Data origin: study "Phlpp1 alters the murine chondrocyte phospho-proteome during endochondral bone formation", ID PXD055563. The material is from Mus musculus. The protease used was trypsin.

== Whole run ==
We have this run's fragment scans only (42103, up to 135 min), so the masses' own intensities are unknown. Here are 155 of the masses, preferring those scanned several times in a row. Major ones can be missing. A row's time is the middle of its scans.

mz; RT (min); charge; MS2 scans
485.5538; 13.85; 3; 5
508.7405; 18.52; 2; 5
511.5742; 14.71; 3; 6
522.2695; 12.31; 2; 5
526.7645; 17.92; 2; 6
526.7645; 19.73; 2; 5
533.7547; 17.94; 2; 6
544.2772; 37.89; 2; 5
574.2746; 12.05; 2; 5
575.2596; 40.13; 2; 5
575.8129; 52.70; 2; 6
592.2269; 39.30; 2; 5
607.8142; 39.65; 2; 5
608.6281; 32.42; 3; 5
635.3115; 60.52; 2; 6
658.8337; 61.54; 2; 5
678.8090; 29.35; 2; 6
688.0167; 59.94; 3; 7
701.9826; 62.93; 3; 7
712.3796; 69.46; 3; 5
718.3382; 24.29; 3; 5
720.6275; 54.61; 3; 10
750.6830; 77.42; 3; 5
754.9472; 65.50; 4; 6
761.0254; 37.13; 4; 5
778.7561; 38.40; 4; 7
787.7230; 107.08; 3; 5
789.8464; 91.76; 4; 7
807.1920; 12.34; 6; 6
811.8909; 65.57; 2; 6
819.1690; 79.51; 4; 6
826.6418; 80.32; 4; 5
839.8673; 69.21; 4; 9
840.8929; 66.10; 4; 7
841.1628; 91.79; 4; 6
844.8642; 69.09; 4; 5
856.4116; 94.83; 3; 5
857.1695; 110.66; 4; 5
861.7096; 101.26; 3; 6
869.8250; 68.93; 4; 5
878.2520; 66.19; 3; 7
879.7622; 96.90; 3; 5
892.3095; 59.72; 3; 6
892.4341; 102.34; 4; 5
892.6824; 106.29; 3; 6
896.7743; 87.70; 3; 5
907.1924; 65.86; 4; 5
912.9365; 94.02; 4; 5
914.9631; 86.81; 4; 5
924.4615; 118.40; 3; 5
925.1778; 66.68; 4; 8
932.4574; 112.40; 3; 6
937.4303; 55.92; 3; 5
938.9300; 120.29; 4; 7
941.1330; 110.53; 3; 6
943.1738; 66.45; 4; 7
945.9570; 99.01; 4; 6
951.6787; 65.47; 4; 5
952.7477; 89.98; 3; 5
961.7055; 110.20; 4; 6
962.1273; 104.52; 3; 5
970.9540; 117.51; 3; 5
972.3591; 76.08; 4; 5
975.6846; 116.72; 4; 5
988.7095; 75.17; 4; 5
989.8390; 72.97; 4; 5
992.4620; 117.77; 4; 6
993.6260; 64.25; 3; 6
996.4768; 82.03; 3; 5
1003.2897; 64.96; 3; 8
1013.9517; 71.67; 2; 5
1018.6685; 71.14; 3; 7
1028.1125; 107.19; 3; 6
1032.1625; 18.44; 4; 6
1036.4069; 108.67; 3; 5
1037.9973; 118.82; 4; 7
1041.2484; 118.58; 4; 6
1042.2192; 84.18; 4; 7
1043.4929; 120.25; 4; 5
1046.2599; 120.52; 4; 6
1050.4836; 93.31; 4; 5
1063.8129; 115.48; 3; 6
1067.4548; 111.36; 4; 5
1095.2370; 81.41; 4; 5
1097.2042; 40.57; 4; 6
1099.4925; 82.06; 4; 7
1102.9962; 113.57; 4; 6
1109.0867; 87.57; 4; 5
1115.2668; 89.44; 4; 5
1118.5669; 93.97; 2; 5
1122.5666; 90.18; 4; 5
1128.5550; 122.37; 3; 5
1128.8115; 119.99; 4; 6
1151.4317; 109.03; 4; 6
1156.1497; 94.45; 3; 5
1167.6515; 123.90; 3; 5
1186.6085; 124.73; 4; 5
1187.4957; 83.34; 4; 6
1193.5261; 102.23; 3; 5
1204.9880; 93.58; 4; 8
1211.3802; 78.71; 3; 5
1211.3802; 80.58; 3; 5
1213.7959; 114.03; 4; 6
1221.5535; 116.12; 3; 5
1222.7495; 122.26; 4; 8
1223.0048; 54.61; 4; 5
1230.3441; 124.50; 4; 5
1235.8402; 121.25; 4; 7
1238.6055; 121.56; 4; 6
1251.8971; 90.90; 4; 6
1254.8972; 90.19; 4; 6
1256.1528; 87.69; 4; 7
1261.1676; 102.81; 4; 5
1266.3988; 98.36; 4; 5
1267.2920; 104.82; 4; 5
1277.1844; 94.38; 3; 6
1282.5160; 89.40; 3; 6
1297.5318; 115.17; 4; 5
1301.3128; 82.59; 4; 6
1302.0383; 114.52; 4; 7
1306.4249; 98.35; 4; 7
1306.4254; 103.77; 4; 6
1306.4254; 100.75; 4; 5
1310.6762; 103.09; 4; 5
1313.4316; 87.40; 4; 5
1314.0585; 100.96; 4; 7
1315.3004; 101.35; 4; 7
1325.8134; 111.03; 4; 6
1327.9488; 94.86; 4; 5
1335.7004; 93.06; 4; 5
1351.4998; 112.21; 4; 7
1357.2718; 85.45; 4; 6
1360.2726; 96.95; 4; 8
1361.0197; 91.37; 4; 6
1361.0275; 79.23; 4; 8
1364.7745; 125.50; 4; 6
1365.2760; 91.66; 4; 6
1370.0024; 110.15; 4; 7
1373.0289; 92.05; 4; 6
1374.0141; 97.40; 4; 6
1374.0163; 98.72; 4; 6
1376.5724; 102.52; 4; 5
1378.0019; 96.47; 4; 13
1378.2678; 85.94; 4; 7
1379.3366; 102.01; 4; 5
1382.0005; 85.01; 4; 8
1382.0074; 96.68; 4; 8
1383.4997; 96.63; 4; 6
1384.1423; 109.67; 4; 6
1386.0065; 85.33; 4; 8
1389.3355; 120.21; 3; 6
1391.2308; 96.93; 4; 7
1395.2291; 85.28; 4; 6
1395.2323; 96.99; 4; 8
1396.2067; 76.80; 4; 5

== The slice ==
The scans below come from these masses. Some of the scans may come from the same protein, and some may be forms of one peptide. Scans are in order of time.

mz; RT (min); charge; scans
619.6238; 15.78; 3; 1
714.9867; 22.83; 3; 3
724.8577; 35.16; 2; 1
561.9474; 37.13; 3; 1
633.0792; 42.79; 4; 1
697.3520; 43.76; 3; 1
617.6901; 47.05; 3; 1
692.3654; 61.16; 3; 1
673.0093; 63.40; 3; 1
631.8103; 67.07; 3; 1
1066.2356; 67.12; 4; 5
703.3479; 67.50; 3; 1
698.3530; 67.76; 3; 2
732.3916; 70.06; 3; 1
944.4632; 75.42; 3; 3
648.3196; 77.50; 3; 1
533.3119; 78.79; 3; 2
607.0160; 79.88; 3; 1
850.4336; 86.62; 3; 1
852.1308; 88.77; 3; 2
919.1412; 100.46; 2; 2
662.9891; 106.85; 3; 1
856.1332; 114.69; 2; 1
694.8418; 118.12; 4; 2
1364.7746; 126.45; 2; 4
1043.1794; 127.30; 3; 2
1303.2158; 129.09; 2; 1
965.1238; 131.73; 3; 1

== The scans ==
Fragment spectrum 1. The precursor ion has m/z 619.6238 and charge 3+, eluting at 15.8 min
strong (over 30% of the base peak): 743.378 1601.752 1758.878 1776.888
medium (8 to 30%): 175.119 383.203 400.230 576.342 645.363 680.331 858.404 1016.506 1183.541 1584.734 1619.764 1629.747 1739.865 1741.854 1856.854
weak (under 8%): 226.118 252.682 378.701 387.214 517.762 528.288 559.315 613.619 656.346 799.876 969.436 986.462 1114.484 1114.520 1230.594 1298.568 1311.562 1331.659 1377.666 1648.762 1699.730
Annotation: 175.12 y1 | 383.20 y3-NH3 | 387.21 b4-H3PO4++ | 400.23 y3 | 528.29 y4 | 559.32 b2-NH3 | 576.34 b2 | 613.62 precursor-H2O+++ | 645.36 b3-H3PO4 | 656.35 y5 | 680.33 b9-H3PO4++ | 743.38 y6 | 858.40 y7 | 969.44 y8-NH3 | 986.46 y8 | 1016.51 b6-H3PO4 | 1114.48 b6 | 1114.52 y9 | 1183.54 y10-H3PO4 | 1298.57 y11-H3PO4 | 1311.56 b8-H2O | 1856.85 precursor
Best hit: (tmtpro)-RDS(ph)QQDSQQPQR
Certainty: near certain
Source protein: RIKEN cDNA 2900026A02 gene (2900026A02Rik, A0A1B0GR85)

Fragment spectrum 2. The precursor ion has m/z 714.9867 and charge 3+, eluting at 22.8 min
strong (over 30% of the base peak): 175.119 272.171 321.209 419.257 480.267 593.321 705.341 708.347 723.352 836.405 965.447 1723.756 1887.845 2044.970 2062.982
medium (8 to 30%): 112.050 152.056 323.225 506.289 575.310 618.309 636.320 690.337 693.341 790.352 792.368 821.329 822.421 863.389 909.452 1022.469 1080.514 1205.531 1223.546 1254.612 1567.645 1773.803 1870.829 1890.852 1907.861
Annotation: 175.12 y1 | 419.26 b1 | 480.27 y4 | 506.29 b2 | 575.31 b3-H2O | 593.32 b3 | 636.32 y6-H3PO4 | 690.34 b4-H2O | 708.35 b4 | 723.35 y7-H3PO4 | 821.33 y7 | 822.42 y8-H3PO4 | 836.41 b5 | 909.45 y9-H3PO4 | 965.45 b6 | 1022.47 b7 | 1080.51 y11-H3PO4 | 1205.53 b9-H2O | 1223.55 b9
Best hit: (tmtpro)-NSSDQEGNSVSSS(ph)PAHR
Certainty: very likely
Other candidates: (tmtpro)-NSSDQEGNSVSS(ph)SPAHR (long shot)
Source protein: MAX gene-associated protein (Mga, A2AWL7)

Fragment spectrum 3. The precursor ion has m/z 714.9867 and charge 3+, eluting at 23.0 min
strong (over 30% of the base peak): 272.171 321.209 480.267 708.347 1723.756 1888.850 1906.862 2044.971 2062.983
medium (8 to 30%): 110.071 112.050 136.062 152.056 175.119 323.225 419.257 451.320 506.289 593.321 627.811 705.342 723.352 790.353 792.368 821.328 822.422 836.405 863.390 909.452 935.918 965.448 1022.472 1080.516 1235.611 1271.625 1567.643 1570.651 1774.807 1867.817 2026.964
Same precursor as scan 2 and at about the same time. Recurring here: scan 2's b3, b4, b5, b6, b7, y1, y4 and y7.
Annotation: 110.07 imm(H) | 175.12 y1 | 419.26 b1 | 480.27 y4 | 506.29 b2 | 593.32 b3 | 708.35 b4 | 723.35 y7-H3PO4 | 821.33 y7 | 822.42 y8-H3PO4 | 836.41 b5 | 909.45 y9-H3PO4 | 965.45 b6 | 1022.47 b7 | 1080.52 y11-H3PO4
Best hit: (tmtpro)-NSSDQEGNSVSSS(ph)PAHR
Certainty: likely
Other candidates: (tmtpro)-NSSDQEGNSVSS(ph)SPAHR (long shot); (tmtpro)-NSSDQEGNSVS(ph)SSPAHR (long shot)
Source protein: MAX gene-associated protein (Mga, A2AWL7)

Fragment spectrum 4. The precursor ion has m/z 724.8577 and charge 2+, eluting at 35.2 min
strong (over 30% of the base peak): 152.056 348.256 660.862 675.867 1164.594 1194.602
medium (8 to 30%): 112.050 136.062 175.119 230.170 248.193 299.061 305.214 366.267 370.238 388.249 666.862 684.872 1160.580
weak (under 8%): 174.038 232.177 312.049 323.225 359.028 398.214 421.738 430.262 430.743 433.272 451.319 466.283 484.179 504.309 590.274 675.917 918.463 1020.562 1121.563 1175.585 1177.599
Annotation: 175.12 y1 | 305.21 cleaved tag | 433.27 b1 | 504.31 b2 | 675.87 precursor-H3PO4++ | 918.46 y10-H3PO4 | 1020.56 b8
Best hit: (tmtpro)-QASVTSAASS(ph)R
Certainty: long shot
Other candidates: (tmtpro)-QAS(ph)VTSAASSR (long shot); (tmtpro)-QASVTSAAS(ph)SR (long shot); (tmtpro)-QASVT(ph)SAASSR (long shot)
Source protein: ubiquitinyl hydrolase 1 (Usp31, E9Q6Y8), if the peptide is right

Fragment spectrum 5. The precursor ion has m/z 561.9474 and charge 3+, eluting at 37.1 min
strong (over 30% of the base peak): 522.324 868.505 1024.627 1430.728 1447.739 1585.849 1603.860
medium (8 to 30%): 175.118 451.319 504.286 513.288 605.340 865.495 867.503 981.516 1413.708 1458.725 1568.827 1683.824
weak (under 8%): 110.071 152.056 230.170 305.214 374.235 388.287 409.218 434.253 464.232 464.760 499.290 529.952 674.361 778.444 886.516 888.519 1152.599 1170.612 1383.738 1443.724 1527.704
Annotation: 110.07 imm(H) | 175.12 y1 | 305.21 cleaved tag | 409.22 y3 | 434.25 b1 | 605.34 y5 | 674.36 y6-H3PO4 | 981.52 b6-H3PO4 | 1152.60 y10-H3PO4 | 1683.82 precursor
Best hit: (tmtpro)-EAHNRS(ph)PVSFR
Certainty: very likely
Source protein: Serine/threonine-protein kinase SIK2 (Sik2, Q8CFH6)

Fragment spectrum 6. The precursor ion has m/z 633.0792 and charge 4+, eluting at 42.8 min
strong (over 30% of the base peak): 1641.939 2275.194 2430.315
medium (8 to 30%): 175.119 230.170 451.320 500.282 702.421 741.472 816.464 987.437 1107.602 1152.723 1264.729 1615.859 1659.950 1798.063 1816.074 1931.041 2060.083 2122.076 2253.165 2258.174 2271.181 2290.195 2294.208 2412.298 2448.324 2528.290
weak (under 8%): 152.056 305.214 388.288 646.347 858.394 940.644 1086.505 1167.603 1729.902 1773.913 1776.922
Annotation: 175.12 y1 | 305.21 cleaved tag | 500.28 y4 | 702.42 b4-H3PO4 | 816.46 b5-H3PO4 | 858.39 y7 | 987.44 y8 | 1086.51 y9 | 1615.86 y11 | 1729.90 y12
Best hit: (tmtpro)-RTAS(ph)NPK(tmtpro)VENEDEPVR
Certainty: toss-up
Other candidates: (tmtpro)-RT(ph)ASNPK(tmtpro)VENEDEPVR (long shot)
Source protein: Isoform 2 of Phosphatidylinositol 4-kinase beta (Pi4kb, Q8BKC8-2)

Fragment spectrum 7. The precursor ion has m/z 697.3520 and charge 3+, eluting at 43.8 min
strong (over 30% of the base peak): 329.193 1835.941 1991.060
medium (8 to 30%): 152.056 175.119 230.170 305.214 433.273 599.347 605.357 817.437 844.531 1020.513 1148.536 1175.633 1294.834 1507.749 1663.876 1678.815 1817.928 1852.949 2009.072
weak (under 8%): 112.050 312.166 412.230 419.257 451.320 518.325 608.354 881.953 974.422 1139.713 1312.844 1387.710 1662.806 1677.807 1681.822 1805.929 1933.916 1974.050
Annotation: 175.12 y1 | 305.21 cleaved tag | 312.17 y3-NH3 | 329.19 y3 | 412.23 y4-H3PO4 | 419.26 b2 | 518.33 b3 | 605.36 b4 | 817.44 b6 | 844.53 y5-H3PO4 | 1148.54 b9 | 1175.63 y8-H3PO4 | 1387.71 y10-H3PO4 | 1663.88 b11-H3PO4
Best hit: (tmtpro)-GGVSPDSEDK(tmtpro)T(ph)PGR
Certainty: near certain
Source protein: WW domain binding protein 1-like (Wbp1l, Q8BGW2)

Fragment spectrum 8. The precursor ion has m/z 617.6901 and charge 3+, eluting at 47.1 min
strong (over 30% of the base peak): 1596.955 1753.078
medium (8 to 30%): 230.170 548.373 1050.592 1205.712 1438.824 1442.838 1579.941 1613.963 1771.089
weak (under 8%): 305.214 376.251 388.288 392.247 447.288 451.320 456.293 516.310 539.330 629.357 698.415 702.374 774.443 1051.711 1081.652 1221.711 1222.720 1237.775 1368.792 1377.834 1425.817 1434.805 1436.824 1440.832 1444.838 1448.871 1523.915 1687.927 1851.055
Annotation: 305.21 cleaved tag | 376.25 b1 | 447.29 b2 | 451.32 y1 | 516.31 b3-H3PO4 | 548.37 y2 | 702.37 b5-H3PO4 | 1051.71 y4 | 1205.71 b7-H3PO4 | 1237.78 y6 | 1377.83 y8-H3PO4 | 1851.06 precursor
Best hit: (tmtpro)-AAS(ph)GEAK(tmtpro)PK(tmtpro)
Certainty: near certain
Source protein: Histone H1.3 (H1-3, P43277) (or a close relative)

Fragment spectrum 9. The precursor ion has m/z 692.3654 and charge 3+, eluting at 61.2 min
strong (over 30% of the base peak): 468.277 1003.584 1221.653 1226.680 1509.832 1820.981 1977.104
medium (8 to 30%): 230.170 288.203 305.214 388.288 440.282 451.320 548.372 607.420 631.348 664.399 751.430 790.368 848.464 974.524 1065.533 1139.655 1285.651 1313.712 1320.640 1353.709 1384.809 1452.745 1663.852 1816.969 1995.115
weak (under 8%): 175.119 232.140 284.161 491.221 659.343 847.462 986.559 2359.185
Annotation: 284.16 internal-PVS | 305.21 cleaved tag | 440.28 a1 | 451.32 y1 | 468.28 b1 | 607.42 y2 | 664.40 b3 | 751.43 b4 | 974.52 b7-H3PO4 | 986.56 y6-NH3 | 1003.58 y6 | 1226.68 y9-H3PO4 | 1313.71 y10-H3PO4 | 1509.83 y12-H3PO4
Best hit: (tmtpro)-YPVSPGS(ph)PPSDRK(tmtpro)
Certainty: near certain
Source protein: RIKEN cDNA 2900026A02 gene (2900026A02Rik, A0A1B0GR85)

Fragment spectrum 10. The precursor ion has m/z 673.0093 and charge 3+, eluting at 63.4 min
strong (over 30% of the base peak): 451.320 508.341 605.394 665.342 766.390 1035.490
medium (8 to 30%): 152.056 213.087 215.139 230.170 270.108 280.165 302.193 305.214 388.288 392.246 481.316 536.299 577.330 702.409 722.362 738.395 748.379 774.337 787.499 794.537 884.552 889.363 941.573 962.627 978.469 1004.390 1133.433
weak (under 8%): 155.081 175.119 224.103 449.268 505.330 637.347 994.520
Annotation: 155.08 internal-GP | 213.09 internal-PD | 270.11 internal-PDG | 305.21 cleaved tag | 392.25 b1 | 449.27 b2 | 451.32 y1 | 508.34 y2 | 536.30 b3 | 577.33 y9-H3PO4++ | 605.39 y3 | 637.35 a4 | 665.34 b4 | 738.40 a5 | 748.38 b5-H2O | 766.39 b5 | 787.50 y5-H3PO4 | 884.55 y6-H3PO4 | 941.57 y7-H3PO4 | 978.47 b7 | 1035.49 b8
Best hit: (tmtpro)-SGSETPDGPLS(ph)PGK(tmtpro)
Certainty: near certain
Source protein: MAX gene-associated protein (Mga, A2AWL7)

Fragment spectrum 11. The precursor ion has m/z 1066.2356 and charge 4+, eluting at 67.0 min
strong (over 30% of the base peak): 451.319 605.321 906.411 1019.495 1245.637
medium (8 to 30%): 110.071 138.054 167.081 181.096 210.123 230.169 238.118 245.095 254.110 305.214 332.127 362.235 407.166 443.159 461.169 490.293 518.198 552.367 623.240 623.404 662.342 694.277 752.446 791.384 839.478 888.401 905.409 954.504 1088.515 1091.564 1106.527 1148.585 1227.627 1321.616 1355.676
Annotation: 110.07 imm(H) | 245.10 internal-PM(ox) | 305.21 cleaved tag | 362.24 b1 | 407.17 internal-PGHD | 451.32 y1 | 490.29 b2 | 552.37 y2 | 605.32 b3 | 623.24 internal-PGHDSE | 623.40 y3 | 662.34 b4 | 752.45 y4 | 791.38 b5 | 839.48 y5 | 888.40 b6-H2O | 906.41 b6 | 954.50 y6 | 1019.50 b7 | 1088.52 b8-H2O | 1091.56 y7 | 1106.53 b8 | 1148.59 y8 | 1227.63 y9-H2O | 1245.64 y9 | 1321.62 b11 | 1355.68 y10-H2O
Best hit: (tmtpro)-GQN(deam)GEDLSTGGASPSAEGEPM(ox)S(ph)ESLVQPGHDSEATK(tmtpro)
Certainty: very likely
Source protein: Protein HEXIM1 (Hexim1, Q8R409)

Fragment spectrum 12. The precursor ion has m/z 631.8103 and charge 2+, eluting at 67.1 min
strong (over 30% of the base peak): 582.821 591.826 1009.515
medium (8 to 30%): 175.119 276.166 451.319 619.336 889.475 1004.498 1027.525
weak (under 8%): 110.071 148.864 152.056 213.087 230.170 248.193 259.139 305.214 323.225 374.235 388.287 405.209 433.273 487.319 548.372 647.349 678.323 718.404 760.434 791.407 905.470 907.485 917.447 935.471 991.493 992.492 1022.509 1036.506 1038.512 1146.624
Annotation: 175.12 y1 | 259.14 y2-NH3 | 276.17 y2 | 305.21 cleaved tag | 405.21 y3 | 487.32 b2-H3PO4 | 582.82 precursor-H3PO4++ | 647.35 b3-H3PO4 | 678.32 y5 | 760.43 b4-H3PO4 | 791.41 y6 | 889.48 b5-H3PO4
Best hit: (tmtpro)-S(ph)LC(cam)LETR
Certainty: near certain
Source protein: Sentrin-specific protease 1 (Senp1, P59110)

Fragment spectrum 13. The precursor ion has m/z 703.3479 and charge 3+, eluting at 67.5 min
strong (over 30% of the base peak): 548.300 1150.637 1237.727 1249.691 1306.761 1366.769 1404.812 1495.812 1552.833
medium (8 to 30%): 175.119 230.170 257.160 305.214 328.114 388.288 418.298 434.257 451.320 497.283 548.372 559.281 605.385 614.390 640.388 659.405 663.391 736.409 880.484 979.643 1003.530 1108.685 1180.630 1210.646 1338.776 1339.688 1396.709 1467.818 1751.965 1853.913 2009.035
Annotation: 305.21 cleaved tag | 418.30 b1 | 979.64 b3 | 1108.69 b4 | 1237.73 b5 | 1338.78 a6 | 1366.77 b6 | 1467.82 a7 | 1495.81 b7 | 1552.83 b8
Best hit: (tmtpro)-LEK(tmtpro)EEEEGIS(ph)QE
Certainty: near certain
Source protein: High mobility group protein HMG-I/HMG-Y (Hmga1, P17095)

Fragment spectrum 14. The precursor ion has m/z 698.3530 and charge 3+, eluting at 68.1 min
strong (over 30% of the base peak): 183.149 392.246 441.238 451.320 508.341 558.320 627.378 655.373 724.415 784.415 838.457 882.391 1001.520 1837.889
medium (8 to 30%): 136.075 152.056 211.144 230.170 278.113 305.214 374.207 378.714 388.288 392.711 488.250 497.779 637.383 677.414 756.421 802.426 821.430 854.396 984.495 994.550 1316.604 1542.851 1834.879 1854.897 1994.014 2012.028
Annotation: 136.08 imm(Y) | 183.15 internal-PI-CO | 211.14 internal-PI | 278.11 internal-YN | 305.21 cleaved tag | 374.21 internal-PIY | 392.25 b1 | 451.32 y1 | 488.25 internal-PIYN | 508.34 y2 | 558.32 b3-H3PO4 | 637.38 y3 | 655.37 b4-H3PO4 | 724.42 y4 | 784.42 b5-H3PO4 | 821.43 y5-NH3 | 838.46 y5 | 854.40 a5 | 882.39 b5 | 984.50 y6-NH3 | 994.55 b7-H3PO4 | 1001.52 y6
Best hit: (tmtpro)-SPS(ph)PEPIYNSEGK(tmtpro)
Certainty: near certain
Source protein: Splicing factor 1 (Sf1, Q64213)

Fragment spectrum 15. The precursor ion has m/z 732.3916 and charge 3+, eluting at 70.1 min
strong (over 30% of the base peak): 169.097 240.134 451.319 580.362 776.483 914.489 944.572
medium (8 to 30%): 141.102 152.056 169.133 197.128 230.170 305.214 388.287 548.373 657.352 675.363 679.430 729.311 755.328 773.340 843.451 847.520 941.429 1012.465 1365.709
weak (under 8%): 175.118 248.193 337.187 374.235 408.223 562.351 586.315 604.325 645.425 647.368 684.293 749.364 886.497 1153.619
Annotation: 141.10 internal-AP-CO | 169.10 internal-AP | 169.13 internal-PV-CO | 197.13 internal-PV | 240.13 internal-APA | 305.21 cleaved tag | 337.19 internal-PAAP | 408.22 internal-PAAPA | 451.32 y1 | 562.35 y2-H2O | 580.36 y2 | 604.33 b3-H3PO4 | 675.36 b4-H3PO4 | 679.43 y3 | 684.29 b3-H2O | 755.33 b4-H2O | 773.34 b4 | 776.48 y4 | 843.45 b6-H3PO4 | 847.52 y5 | 914.49 b7-H3PO4 | 941.43 b6 | 944.57 y6 | 1012.47 b7 | 1153.62 b10-H3PO4
Best hit: (tmtpro)-S(ph)ETAPAAPAAPAPVEK(tmtpro)
Certainty: very likely
Source protein: Histone H1.3 (H1-3, P43277)

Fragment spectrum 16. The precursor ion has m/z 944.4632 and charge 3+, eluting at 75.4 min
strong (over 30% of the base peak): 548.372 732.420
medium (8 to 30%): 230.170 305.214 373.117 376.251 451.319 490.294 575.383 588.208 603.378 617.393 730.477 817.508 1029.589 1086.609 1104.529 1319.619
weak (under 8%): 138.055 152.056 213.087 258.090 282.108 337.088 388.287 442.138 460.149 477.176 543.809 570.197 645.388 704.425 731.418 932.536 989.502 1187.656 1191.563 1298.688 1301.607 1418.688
Annotation: 213.09 internal-PD | 258.09 internal-PC(cam) | 305.21 cleaved tag | 373.12 internal-PC(cam)D | 376.25 b1 | 451.32 y1 | 460.15 internal-PC(cam)DS | 490.29 b2 | 543.81 y8-H3PO4++ | 548.37 y2 | 575.38 a3 | 588.21 internal-PC(cam)DSQ | 603.38 b3 | 617.39 y3-H3PO4 | 704.43 a4 | 730.48 y4-H3PO4 | 732.42 b4 | 817.51 y5-H3PO4 | 932.54 y6-H3PO4 | 989.50 b6 | 1029.59 y7-H3PO4 | 1086.61 y8-H3PO4 | 1104.53 b7 | 1187.66 y9-H3PO4 | 1191.56 b8 | 1301.61 b9-H2O | 1319.62 b9 | 1418.69 b10
Best hit: (tmtpro)-ANIEPC(cam)DSQVQTGPDSLS(ph)PK(tmtpro)
Certainty: near certain
Source protein: RIKEN cDNA 2900026A02 gene (2900026A02Rik, A0A1B0GR85)

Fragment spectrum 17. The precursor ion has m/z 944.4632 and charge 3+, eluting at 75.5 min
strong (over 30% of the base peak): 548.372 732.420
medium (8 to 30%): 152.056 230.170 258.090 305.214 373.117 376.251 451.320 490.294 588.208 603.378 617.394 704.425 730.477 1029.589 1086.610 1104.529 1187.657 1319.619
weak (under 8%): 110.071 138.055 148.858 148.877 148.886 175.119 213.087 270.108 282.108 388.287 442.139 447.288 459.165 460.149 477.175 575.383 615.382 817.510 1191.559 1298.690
The same precursor as scan 16 and at about the same time. The peaks in common include that scan's b2, b3, b4, b7, b8, b9, y1 and y2.
Annotation: 213.09 internal-PD | 258.09 internal-PC(cam) | 270.11 internal-GPD | 305.21 cleaved tag | 373.12 internal-PC(cam)D | 376.25 b1 | 451.32 y1 | 460.15 internal-PC(cam)DS | 490.29 b2 | 548.37 y2 | 575.38 a3 | 588.21 internal-PC(cam)DSQ | 603.38 b3 | 617.39 y3-H3PO4 | 704.43 a4 | 730.48 y4-H3PO4 | 732.42 b4 | 817.51 y5-H3PO4 | 1029.59 y7-H3PO4 | 1086.61 y8-H3PO4 | 1104.53 b7 | 1187.66 y9-H3PO4 | 1191.56 b8 | 1319.62 b9
Best hit: (tmtpro)-ANIEPC(cam)DSQVQTGPDSLS(ph)PK(tmtpro)
Certainty: near certain
Source protein: RIKEN cDNA 2900026A02 gene (2900026A02Rik, A0A1B0GR85)

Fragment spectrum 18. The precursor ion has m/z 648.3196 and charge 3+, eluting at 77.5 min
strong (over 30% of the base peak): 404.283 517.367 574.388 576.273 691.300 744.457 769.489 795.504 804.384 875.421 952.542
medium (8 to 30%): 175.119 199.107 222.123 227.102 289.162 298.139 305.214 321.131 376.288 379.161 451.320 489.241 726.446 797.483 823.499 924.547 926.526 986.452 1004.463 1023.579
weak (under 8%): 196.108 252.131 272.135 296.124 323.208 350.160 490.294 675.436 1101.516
Annotation: 175.12 y1 | 199.11 internal-PE-CO | 227.10 internal-PE | 272.14 y2-NH3 | 289.16 y2 | 298.14 internal-PEA | 305.21 cleaved tag | 376.29 a1 | 404.28 b1 | 489.24 y4 | 517.37 b2 | 574.39 b3 | 576.27 y5 | 675.44 b4 | 691.30 y6 | 744.46 b5-H3PO4 | 804.38 y7 | 875.42 y8 | 986.45 y9-H2O | 1004.46 y9 | 1101.52 y10
Best hit: (tmtpro)-VLGTS(ph)PEAIDSAENR
Certainty: near certain
Source protein: Multifunctional protein CAD (Cad, B2RQC6)

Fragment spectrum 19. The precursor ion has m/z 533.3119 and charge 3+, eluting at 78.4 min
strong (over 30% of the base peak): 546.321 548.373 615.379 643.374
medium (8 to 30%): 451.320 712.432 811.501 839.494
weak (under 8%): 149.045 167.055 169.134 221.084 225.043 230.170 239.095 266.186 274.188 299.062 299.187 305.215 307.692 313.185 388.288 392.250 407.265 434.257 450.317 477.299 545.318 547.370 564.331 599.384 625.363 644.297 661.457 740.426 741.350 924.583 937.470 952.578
Annotation: 305.22 cleaved tag | 407.27 internal-PPVL | 451.32 y1 | 477.30 b2 | 546.32 b3-H3PO4 | 548.37 y2 | 643.37 b4-H3PO4 | 644.30 b3 | 661.46 y3 | 740.43 b5-H3PO4 | 741.35 b4 | 839.49 b6-H3PO4 | 937.47 b6 | 952.58 b7-H3PO4
Best hit: (tmtpro)-TAS(ph)PPVLPK(tmtpro)
Certainty: near certain
Source protein: PR domain zinc finger protein 2 (Prdm2, A2A7B5)

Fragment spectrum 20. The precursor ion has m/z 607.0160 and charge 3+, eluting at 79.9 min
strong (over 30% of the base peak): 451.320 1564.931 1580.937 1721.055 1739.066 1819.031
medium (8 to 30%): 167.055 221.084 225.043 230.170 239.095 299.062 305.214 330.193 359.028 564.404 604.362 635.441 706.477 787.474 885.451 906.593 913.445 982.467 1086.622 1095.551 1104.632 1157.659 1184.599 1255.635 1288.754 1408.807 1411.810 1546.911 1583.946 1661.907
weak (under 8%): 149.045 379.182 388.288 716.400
Annotation: 305.21 cleaved tag | 330.19 b3-H3PO4++ | 379.18 b3++ | 451.32 y1 | 564.40 y2 | 635.44 y3 | 706.48 y4 | 716.40 b4-H3PO4 | 885.45 a5 | 906.59 y6 | 913.45 b5 | 982.47 b6-H2O | 1086.62 b8-H3PO4 | 1095.55 b7-H2O | 1157.66 b9-H3PO4 | 1184.60 b8 | 1255.64 b9 | 1819.03 precursor
Best hit: (tmtpro)-ERS(ph)GVSLAALK(tmtpro)
Certainty: near certain
Source protein: Histone H1.3 (H1-3, P43277) (or a close relative)

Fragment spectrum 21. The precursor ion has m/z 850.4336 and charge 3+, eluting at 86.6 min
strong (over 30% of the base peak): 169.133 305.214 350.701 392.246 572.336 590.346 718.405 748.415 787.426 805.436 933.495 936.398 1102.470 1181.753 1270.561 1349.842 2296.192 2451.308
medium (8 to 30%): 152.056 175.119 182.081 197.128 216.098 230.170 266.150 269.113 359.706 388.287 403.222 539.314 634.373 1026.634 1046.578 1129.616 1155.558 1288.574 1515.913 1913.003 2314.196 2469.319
Annotation: 175.12 y1 | 266.15 internal-PAP | 305.21 cleaved tag | 392.25 b1 | 539.31 b2 | 936.40 y8 | 1102.47 y10-H3PO4 | 1181.75 b5 | 1270.56 y12-H3PO4 | 1349.84 b7 | 1515.91 b9-H3PO4 | 1913.00 y15-H3PO4
Best hit: (tmtpro)-SFPIK(tmtpro)PAPS(ph)PSWSGSC(cam)R
Certainty: very likely
Source protein: Sentrin-specific protease 1 (Senp1, P59110)

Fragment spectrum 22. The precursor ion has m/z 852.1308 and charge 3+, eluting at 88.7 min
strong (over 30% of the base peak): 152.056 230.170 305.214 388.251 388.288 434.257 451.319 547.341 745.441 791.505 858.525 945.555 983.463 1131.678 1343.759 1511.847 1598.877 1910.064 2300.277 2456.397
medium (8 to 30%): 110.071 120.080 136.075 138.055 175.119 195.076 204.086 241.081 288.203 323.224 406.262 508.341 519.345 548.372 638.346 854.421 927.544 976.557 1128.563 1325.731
Annotation: 175.12 y1 | 305.21 cleaved tag | 406.26 a1 | 434.26 b1 | 519.35 a2 | 547.34 b2 | 745.44 b4 | 791.51 y4 | 858.53 b5 | 927.54 b6-H2O | 945.56 b6 | 1131.68 y8-H3PO4 | 1325.73 b10 | 1343.76 y10-H3PO4 | 1511.85 y12-H3PO4 | 1598.88 y13-H3PO4 | 1910.06 y16-H3PO4
Best hit: (tmtpro)-ELPTLSPAPDTGLS(ph)PSK(tmtpro)R
Certainty: near certain
Source protein: Isoform 2 of Phosphatidylinositol 4-kinase beta (Pi4kb, Q8BKC8-2) (or a close relative)

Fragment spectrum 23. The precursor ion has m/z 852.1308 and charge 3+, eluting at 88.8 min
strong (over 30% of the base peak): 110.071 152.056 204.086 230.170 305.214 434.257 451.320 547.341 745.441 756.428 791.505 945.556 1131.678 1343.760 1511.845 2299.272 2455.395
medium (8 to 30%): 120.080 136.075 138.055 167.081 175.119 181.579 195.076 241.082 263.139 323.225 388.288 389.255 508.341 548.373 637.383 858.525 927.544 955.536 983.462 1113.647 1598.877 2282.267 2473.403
Same precursor as scan 22 and at about the same time. The peaks in common include that scan's b1, b2, b4, b5, b6, y1 and y4.
Annotation: 175.12 y1 | 305.21 cleaved tag | 434.26 b1 | 547.34 b2 | 745.44 b4 | 756.43 y12-H3PO4++ | 791.51 y4 | 858.53 b5 | 927.54 b6-H2O | 945.56 b6 | 955.54 y16-H3PO4++ | 1113.65 b8 | 1131.68 y8-H3PO4 | 1343.76 y10-H3PO4 | 1511.85 y12-H3PO4 | 1598.88 y13-H3PO4 | 2282.27 b17-H3PO4
Best hit: (tmtpro)-ELPTLSPAPDTGLS(ph)PSK(tmtpro)R
Certainty: very likely
Source protein: Isoform 2 of Phosphatidylinositol 4-kinase beta (Pi4kb, Q8BKC8-2) (or a close relative)

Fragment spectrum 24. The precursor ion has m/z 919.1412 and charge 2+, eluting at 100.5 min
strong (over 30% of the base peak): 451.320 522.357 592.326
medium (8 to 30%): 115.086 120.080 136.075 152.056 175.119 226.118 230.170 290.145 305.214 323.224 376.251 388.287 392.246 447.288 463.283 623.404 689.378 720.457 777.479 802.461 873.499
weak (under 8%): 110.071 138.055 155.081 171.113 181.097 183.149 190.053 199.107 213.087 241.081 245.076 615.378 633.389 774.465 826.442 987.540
Annotation: none
Best hit: no peptide assigned

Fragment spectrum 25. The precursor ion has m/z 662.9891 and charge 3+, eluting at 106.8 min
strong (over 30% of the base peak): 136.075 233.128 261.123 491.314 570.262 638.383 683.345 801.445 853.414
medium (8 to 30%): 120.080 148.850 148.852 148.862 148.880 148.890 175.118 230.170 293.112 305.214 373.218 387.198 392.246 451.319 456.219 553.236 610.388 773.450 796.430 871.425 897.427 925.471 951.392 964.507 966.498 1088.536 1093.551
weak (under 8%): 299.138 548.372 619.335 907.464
Annotation: 120.08 imm(F) | 136.08 imm(Y) | 175.12 y1 | 293.11 internal-YE | 305.21 cleaved tag | 387.20 y3 | 392.25 b1 | 456.22 y4-H3PO4 | 491.31 b2 | 570.26 y5-H3PO4 | 610.39 a3 | 638.38 b3 | 683.35 y6-H3PO4 | 773.45 a4 | 796.43 y7-H3PO4 | 801.45 b4 | 925.47 y8-H3PO4 | 964.51 b5 | 1088.54 y9-H3PO4 | 1093.55 b6
Best hit: (tmtpro)-SVFYYEILNS(ph)PDR
Certainty: near certain
Source protein: 14-3-3 protein epsilon (Ywhae, P62259)

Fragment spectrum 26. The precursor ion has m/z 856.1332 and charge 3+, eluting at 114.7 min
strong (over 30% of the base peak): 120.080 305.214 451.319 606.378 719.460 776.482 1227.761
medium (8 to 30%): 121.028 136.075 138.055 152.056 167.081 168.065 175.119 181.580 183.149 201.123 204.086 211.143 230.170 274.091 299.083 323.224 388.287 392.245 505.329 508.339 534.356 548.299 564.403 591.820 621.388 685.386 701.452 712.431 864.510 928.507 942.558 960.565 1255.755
Annotation: 201.12 internal-SL | 305.21 cleaved tag | 392.25 b1 | 451.32 y1 | 505.33 b2 | 534.36 y2-CH4SO | 606.38 b3 | 621.39 y3-CH4SO | 685.39 y3 | 701.45 b4-H2O | 719.46 b4 | 776.48 b5 | 864.51 y6-CH4SO | 928.51 y6 | 942.56 b7-H2O | 960.57 b7 | 1255.76 b10-H3PO4
Best hit: (tmtpro)-SLTLGPSLS(ph)LGNISGVSM(ox)K(tmtpro) as its M+1 isotope
Certainty: very likely
Source protein: Protein cordon-bleu (Cobl, Q5NBX1)

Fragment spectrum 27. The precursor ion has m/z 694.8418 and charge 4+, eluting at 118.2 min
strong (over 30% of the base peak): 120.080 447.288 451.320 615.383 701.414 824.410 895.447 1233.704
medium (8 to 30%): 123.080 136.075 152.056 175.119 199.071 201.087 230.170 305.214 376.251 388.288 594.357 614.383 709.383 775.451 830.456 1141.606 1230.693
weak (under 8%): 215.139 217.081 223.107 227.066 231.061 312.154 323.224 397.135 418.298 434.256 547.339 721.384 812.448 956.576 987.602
Annotation: 120.08 imm(F) | 136.08 imm(Y) | 199.07 internal-DT-H2O | 201.09 internal-AE | 215.14 internal-TL | 217.08 internal-DT | 231.06 internal-DD | 305.21 cleaved tag | 376.25 b1 | 447.29 b2 | 451.32 y1 | 594.36 b3 | 614.38 y2 | 701.41 y3 | 709.38 b4 | 812.45 y4-H2O | 824.41 b5 | 830.46 y4 | 895.45 b6 | 1141.61 y7-H3PO4
Best hit: (tmtpro)-AAFDDAIAELDTLS(ph)EESYK(tmtpro)
Certainty: very likely
Other candidates: (tmtpro)-AAFDDAIAELDT(ph)LSEESYK(tmtpro) (long shot)
Source protein: 14-3-3 protein epsilon (Ywhae, P62259)

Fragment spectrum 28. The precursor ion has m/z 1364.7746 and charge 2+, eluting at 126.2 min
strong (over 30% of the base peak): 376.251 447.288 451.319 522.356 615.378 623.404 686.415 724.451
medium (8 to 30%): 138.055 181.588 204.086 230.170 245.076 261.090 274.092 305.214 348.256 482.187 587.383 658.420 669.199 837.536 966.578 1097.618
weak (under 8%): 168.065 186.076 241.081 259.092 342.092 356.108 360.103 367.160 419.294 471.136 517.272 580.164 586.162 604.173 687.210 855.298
Annotation: none
Best hit: no reliable match

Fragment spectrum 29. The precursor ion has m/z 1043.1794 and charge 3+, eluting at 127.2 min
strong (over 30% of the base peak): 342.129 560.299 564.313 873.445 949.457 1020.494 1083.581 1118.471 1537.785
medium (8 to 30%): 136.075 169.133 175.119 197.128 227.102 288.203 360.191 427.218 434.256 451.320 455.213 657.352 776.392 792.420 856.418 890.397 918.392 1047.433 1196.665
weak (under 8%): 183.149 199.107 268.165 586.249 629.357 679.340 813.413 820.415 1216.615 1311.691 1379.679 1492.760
Annotation: 136.08 imm(Y) | 169.13 internal-PV-CO | 175.12 y1 | 197.13 internal-PV | 199.11 internal-PE-CO | 227.10 internal-PE | 268.17 internal-APV | 288.20 y2 | 342.13 internal-PED | 360.19 internal-PVY | 434.26 b1 | 455.21 internal-IPED | 560.30 b3-H3PO4 | 564.31 y4 | 586.25 internal-PPDFE | 657.35 b4-H3PO4 | 679.34 y5 | 776.39 y6 | 820.42 b5-H3PO4 | 856.42 y7-NH3 | 873.45 y7 | 890.40 a5 | 918.39 b5 | 949.46 b6-H3PO4 | 1020.49 b7-H3PO4 | 1047.43 b6 | 1083.58 y9 | 1118.47 b7 | 1196.67 y10 | 1216.62 b9-H3PO4 | 1311.69 y11 | 1379.68 b10-H3PO4 | 1492.76 b11-H3PO4 | 1537.79 y13
Best hit: (tmtpro)-EGS(ph)PYEAPVYIPEDIPIPPDFELR
Certainty: near certain
Source protein: Histone-lysine N-methyltransferase PRDM16 (Prdm16, A2A935)

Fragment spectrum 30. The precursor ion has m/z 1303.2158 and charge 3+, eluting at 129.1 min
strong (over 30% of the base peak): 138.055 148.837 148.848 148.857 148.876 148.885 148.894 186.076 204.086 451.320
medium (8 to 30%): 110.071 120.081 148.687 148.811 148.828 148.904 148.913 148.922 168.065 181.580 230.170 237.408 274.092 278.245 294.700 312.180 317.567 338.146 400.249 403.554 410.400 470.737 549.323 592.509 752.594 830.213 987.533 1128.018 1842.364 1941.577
Annotation: none
Best hit: not identified

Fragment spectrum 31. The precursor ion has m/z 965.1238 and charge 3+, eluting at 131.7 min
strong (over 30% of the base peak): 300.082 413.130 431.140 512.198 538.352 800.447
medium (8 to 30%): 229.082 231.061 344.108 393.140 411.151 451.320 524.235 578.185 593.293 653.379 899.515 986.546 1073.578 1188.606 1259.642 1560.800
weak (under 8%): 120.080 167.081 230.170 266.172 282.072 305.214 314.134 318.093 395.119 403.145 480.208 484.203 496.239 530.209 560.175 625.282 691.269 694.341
Annotation: 120.08 imm(F) | 229.08 b2 | 231.06 internal-DD | 300.08 internal-DDS-H2O | 305.21 cleaved tag | 314.13 internal-PSE | 318.09 internal-DDS | 344.11 b3 | 403.15 a4 | 413.13 b4-H2O | 431.14 b4 | 451.32 y1 | 512.20 b5-H2O | 530.21 b5 | 538.35 y2 | 578.19 internal-PS(ph)PSE | 625.28 b6-H2O | 653.38 y3 | 691.27 internal-PS(ph)PSEI | 800.45 y4 | 899.52 y5 | 986.55 y6 | 1073.58 y7 | 1188.61 y8 | 1259.64 y9 | 1560.80 y12
Best hit: (ac)-ADDSVLPS(ph)PSEITSLADSSVFDSK(tmtpro)
Certainty: likely
Other candidates: (ac)-ADDSVLPSPS(ph)EITSLADSSVFDSK(tmtpro) (long shot)
Source protein: Protein ECT2 (Ect2, Q07139)

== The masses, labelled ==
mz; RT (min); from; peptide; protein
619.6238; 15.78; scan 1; (tmtpro)-RDS(ph)QQDSQQPQR; RIKEN cDNA 2900026A02 gene (A0A1B0GR85)
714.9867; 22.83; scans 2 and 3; (tmtpro)-NSSDQEGNSVSSS(ph)PAHR (site uncertain); Mga
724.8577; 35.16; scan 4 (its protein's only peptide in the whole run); (tmtpro)-QASVTSAASS(ph)R (only a guess); Usp31, if the peptide is right (rests on one peptide)
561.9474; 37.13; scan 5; (tmtpro)-EAHNRS(ph)PVSFR; Sik2
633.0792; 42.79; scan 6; (tmtpro)-RTAS(ph)NPK(tmtpro)VENEDEPVR (site uncertain); Pi4kb
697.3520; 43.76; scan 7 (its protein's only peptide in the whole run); (tmtpro)-GGVSPDSEDK(tmtpro)T(ph)PGR; Wbp1l (rests on one peptide)
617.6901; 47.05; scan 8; (tmtpro)-AAS(ph)GEAK(tmtpro)PK(tmtpro); H1-3 (or a close relative)
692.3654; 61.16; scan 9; (tmtpro)-YPVSPGS(ph)PPSDRK(tmtpro); RIKEN cDNA 2900026A02 gene (A0A1B0GR85)
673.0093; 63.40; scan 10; (tmtpro)-SGSETPDGPLS(ph)PGK(tmtpro); Mga
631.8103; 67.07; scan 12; (tmtpro)-S(ph)LC(cam)LETR; Senp1
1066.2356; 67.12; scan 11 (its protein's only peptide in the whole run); (tmtpro)-GQN(deam)GEDLSTGGASPSAEGEPM(ox)S(ph)ESLVQPGHDSEATK(tmtpro); Hexim1 (rests on one peptide)
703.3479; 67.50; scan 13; (tmtpro)-LEK(tmtpro)EEEEGIS(ph)QE; Hmga1
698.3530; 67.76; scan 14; (tmtpro)-SPS(ph)PEPIYNSEGK(tmtpro); Sf1
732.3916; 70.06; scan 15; (tmtpro)-S(ph)ETAPAAPAAPAPVEK(tmtpro); H1-3
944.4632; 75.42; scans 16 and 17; (tmtpro)-ANIEPC(cam)DSQVQTGPDSLS(ph)PK(tmtpro); RIKEN cDNA 2900026A02 gene (A0A1B0GR85)
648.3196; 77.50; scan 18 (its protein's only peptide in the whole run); (tmtpro)-VLGTS(ph)PEAIDSAENR; Cad (rests on one peptide)
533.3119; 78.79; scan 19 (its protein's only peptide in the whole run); (tmtpro)-TAS(ph)PPVLPK(tmtpro); Prdm2 (rests on one peptide)
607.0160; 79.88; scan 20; (tmtpro)-ERS(ph)GVSLAALK(tmtpro); H1-3 (or a close relative)
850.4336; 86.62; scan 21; (tmtpro)-SFPIK(tmtpro)PAPS(ph)PSWSGSC(cam)R; Senp1
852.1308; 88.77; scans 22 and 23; (tmtpro)-ELPTLSPAPDTGLS(ph)PSK(tmtpro)R; Pi4kb (or a close relative)
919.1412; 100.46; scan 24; unlabelled; -
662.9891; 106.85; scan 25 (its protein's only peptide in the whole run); (tmtpro)-SVFYYEILNS(ph)PDR; Ywhae (rests on one peptide)
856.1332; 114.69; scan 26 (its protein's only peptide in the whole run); (tmtpro)-SLTLGPSLS(ph)LGNISGVSM(ox)K(tmtpro) as its M+1 isotope; Cobl (rests on one peptide)
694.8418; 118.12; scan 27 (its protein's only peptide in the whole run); (tmtpro)-AAFDDAIAELDTLS(ph)EESYK(tmtpro) (site uncertain); Ywhae (rests on one peptide)
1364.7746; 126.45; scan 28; unlabelled; -
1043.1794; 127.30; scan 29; (tmtpro)-EGS(ph)PYEAPVYIPEDIPIPPDFELR; Prdm16
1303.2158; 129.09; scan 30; unlabelled; -
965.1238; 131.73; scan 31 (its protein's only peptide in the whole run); (ac)-ADDSVLPS(ph)PSEITSLADSSVFDSK(tmtpro) (site uncertain); Ect2 (rests on one peptide)

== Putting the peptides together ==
- Scans 1, 9, 16 and 17: 3 peptides of RIKEN cDNA 2900026A02 gene (2900026A02Rik, A0A1B0GR85). These scans cover residues 863-882, 1325-1337 and 1440-1451 of its 1767 residues.
- Scans 2, 3 and 10: 2 peptides of MAX gene-associated protein (Mga, A2AWL7). These scans cover residues 275-291 and 1405-1418 of its 3003 residues.
- Scans 6, 22 and 23: 2 peptides of Isoform 2 of Phosphatidylinositol 4-kinase beta (Pi4kb, Q8BKC8-2). These scans cover residues 253-270 and 291-306 of its 801 residues. 1 of the peptides could also come from a close relative.
- Scans 8, 15 and 20: 3 peptides of Histone H1.3 (H1-3, P43277). These scans cover residues 2-17, 54-64 and 112-120 of its 221 residues. 2 of the peptides could also come from a close relative.
- Scans 12 and 21: 2 peptides of Sentrin-specific protease 1 (Senp1, P59110). These scans cover residues 117-123 and 149-165 of its 640 residues.
- Scans 25 and 27: 2 peptides of 14-3-3 protein epsilon (Ywhae, P62259). These scans cover residues 178-190 and 197-215 of its 255 residues.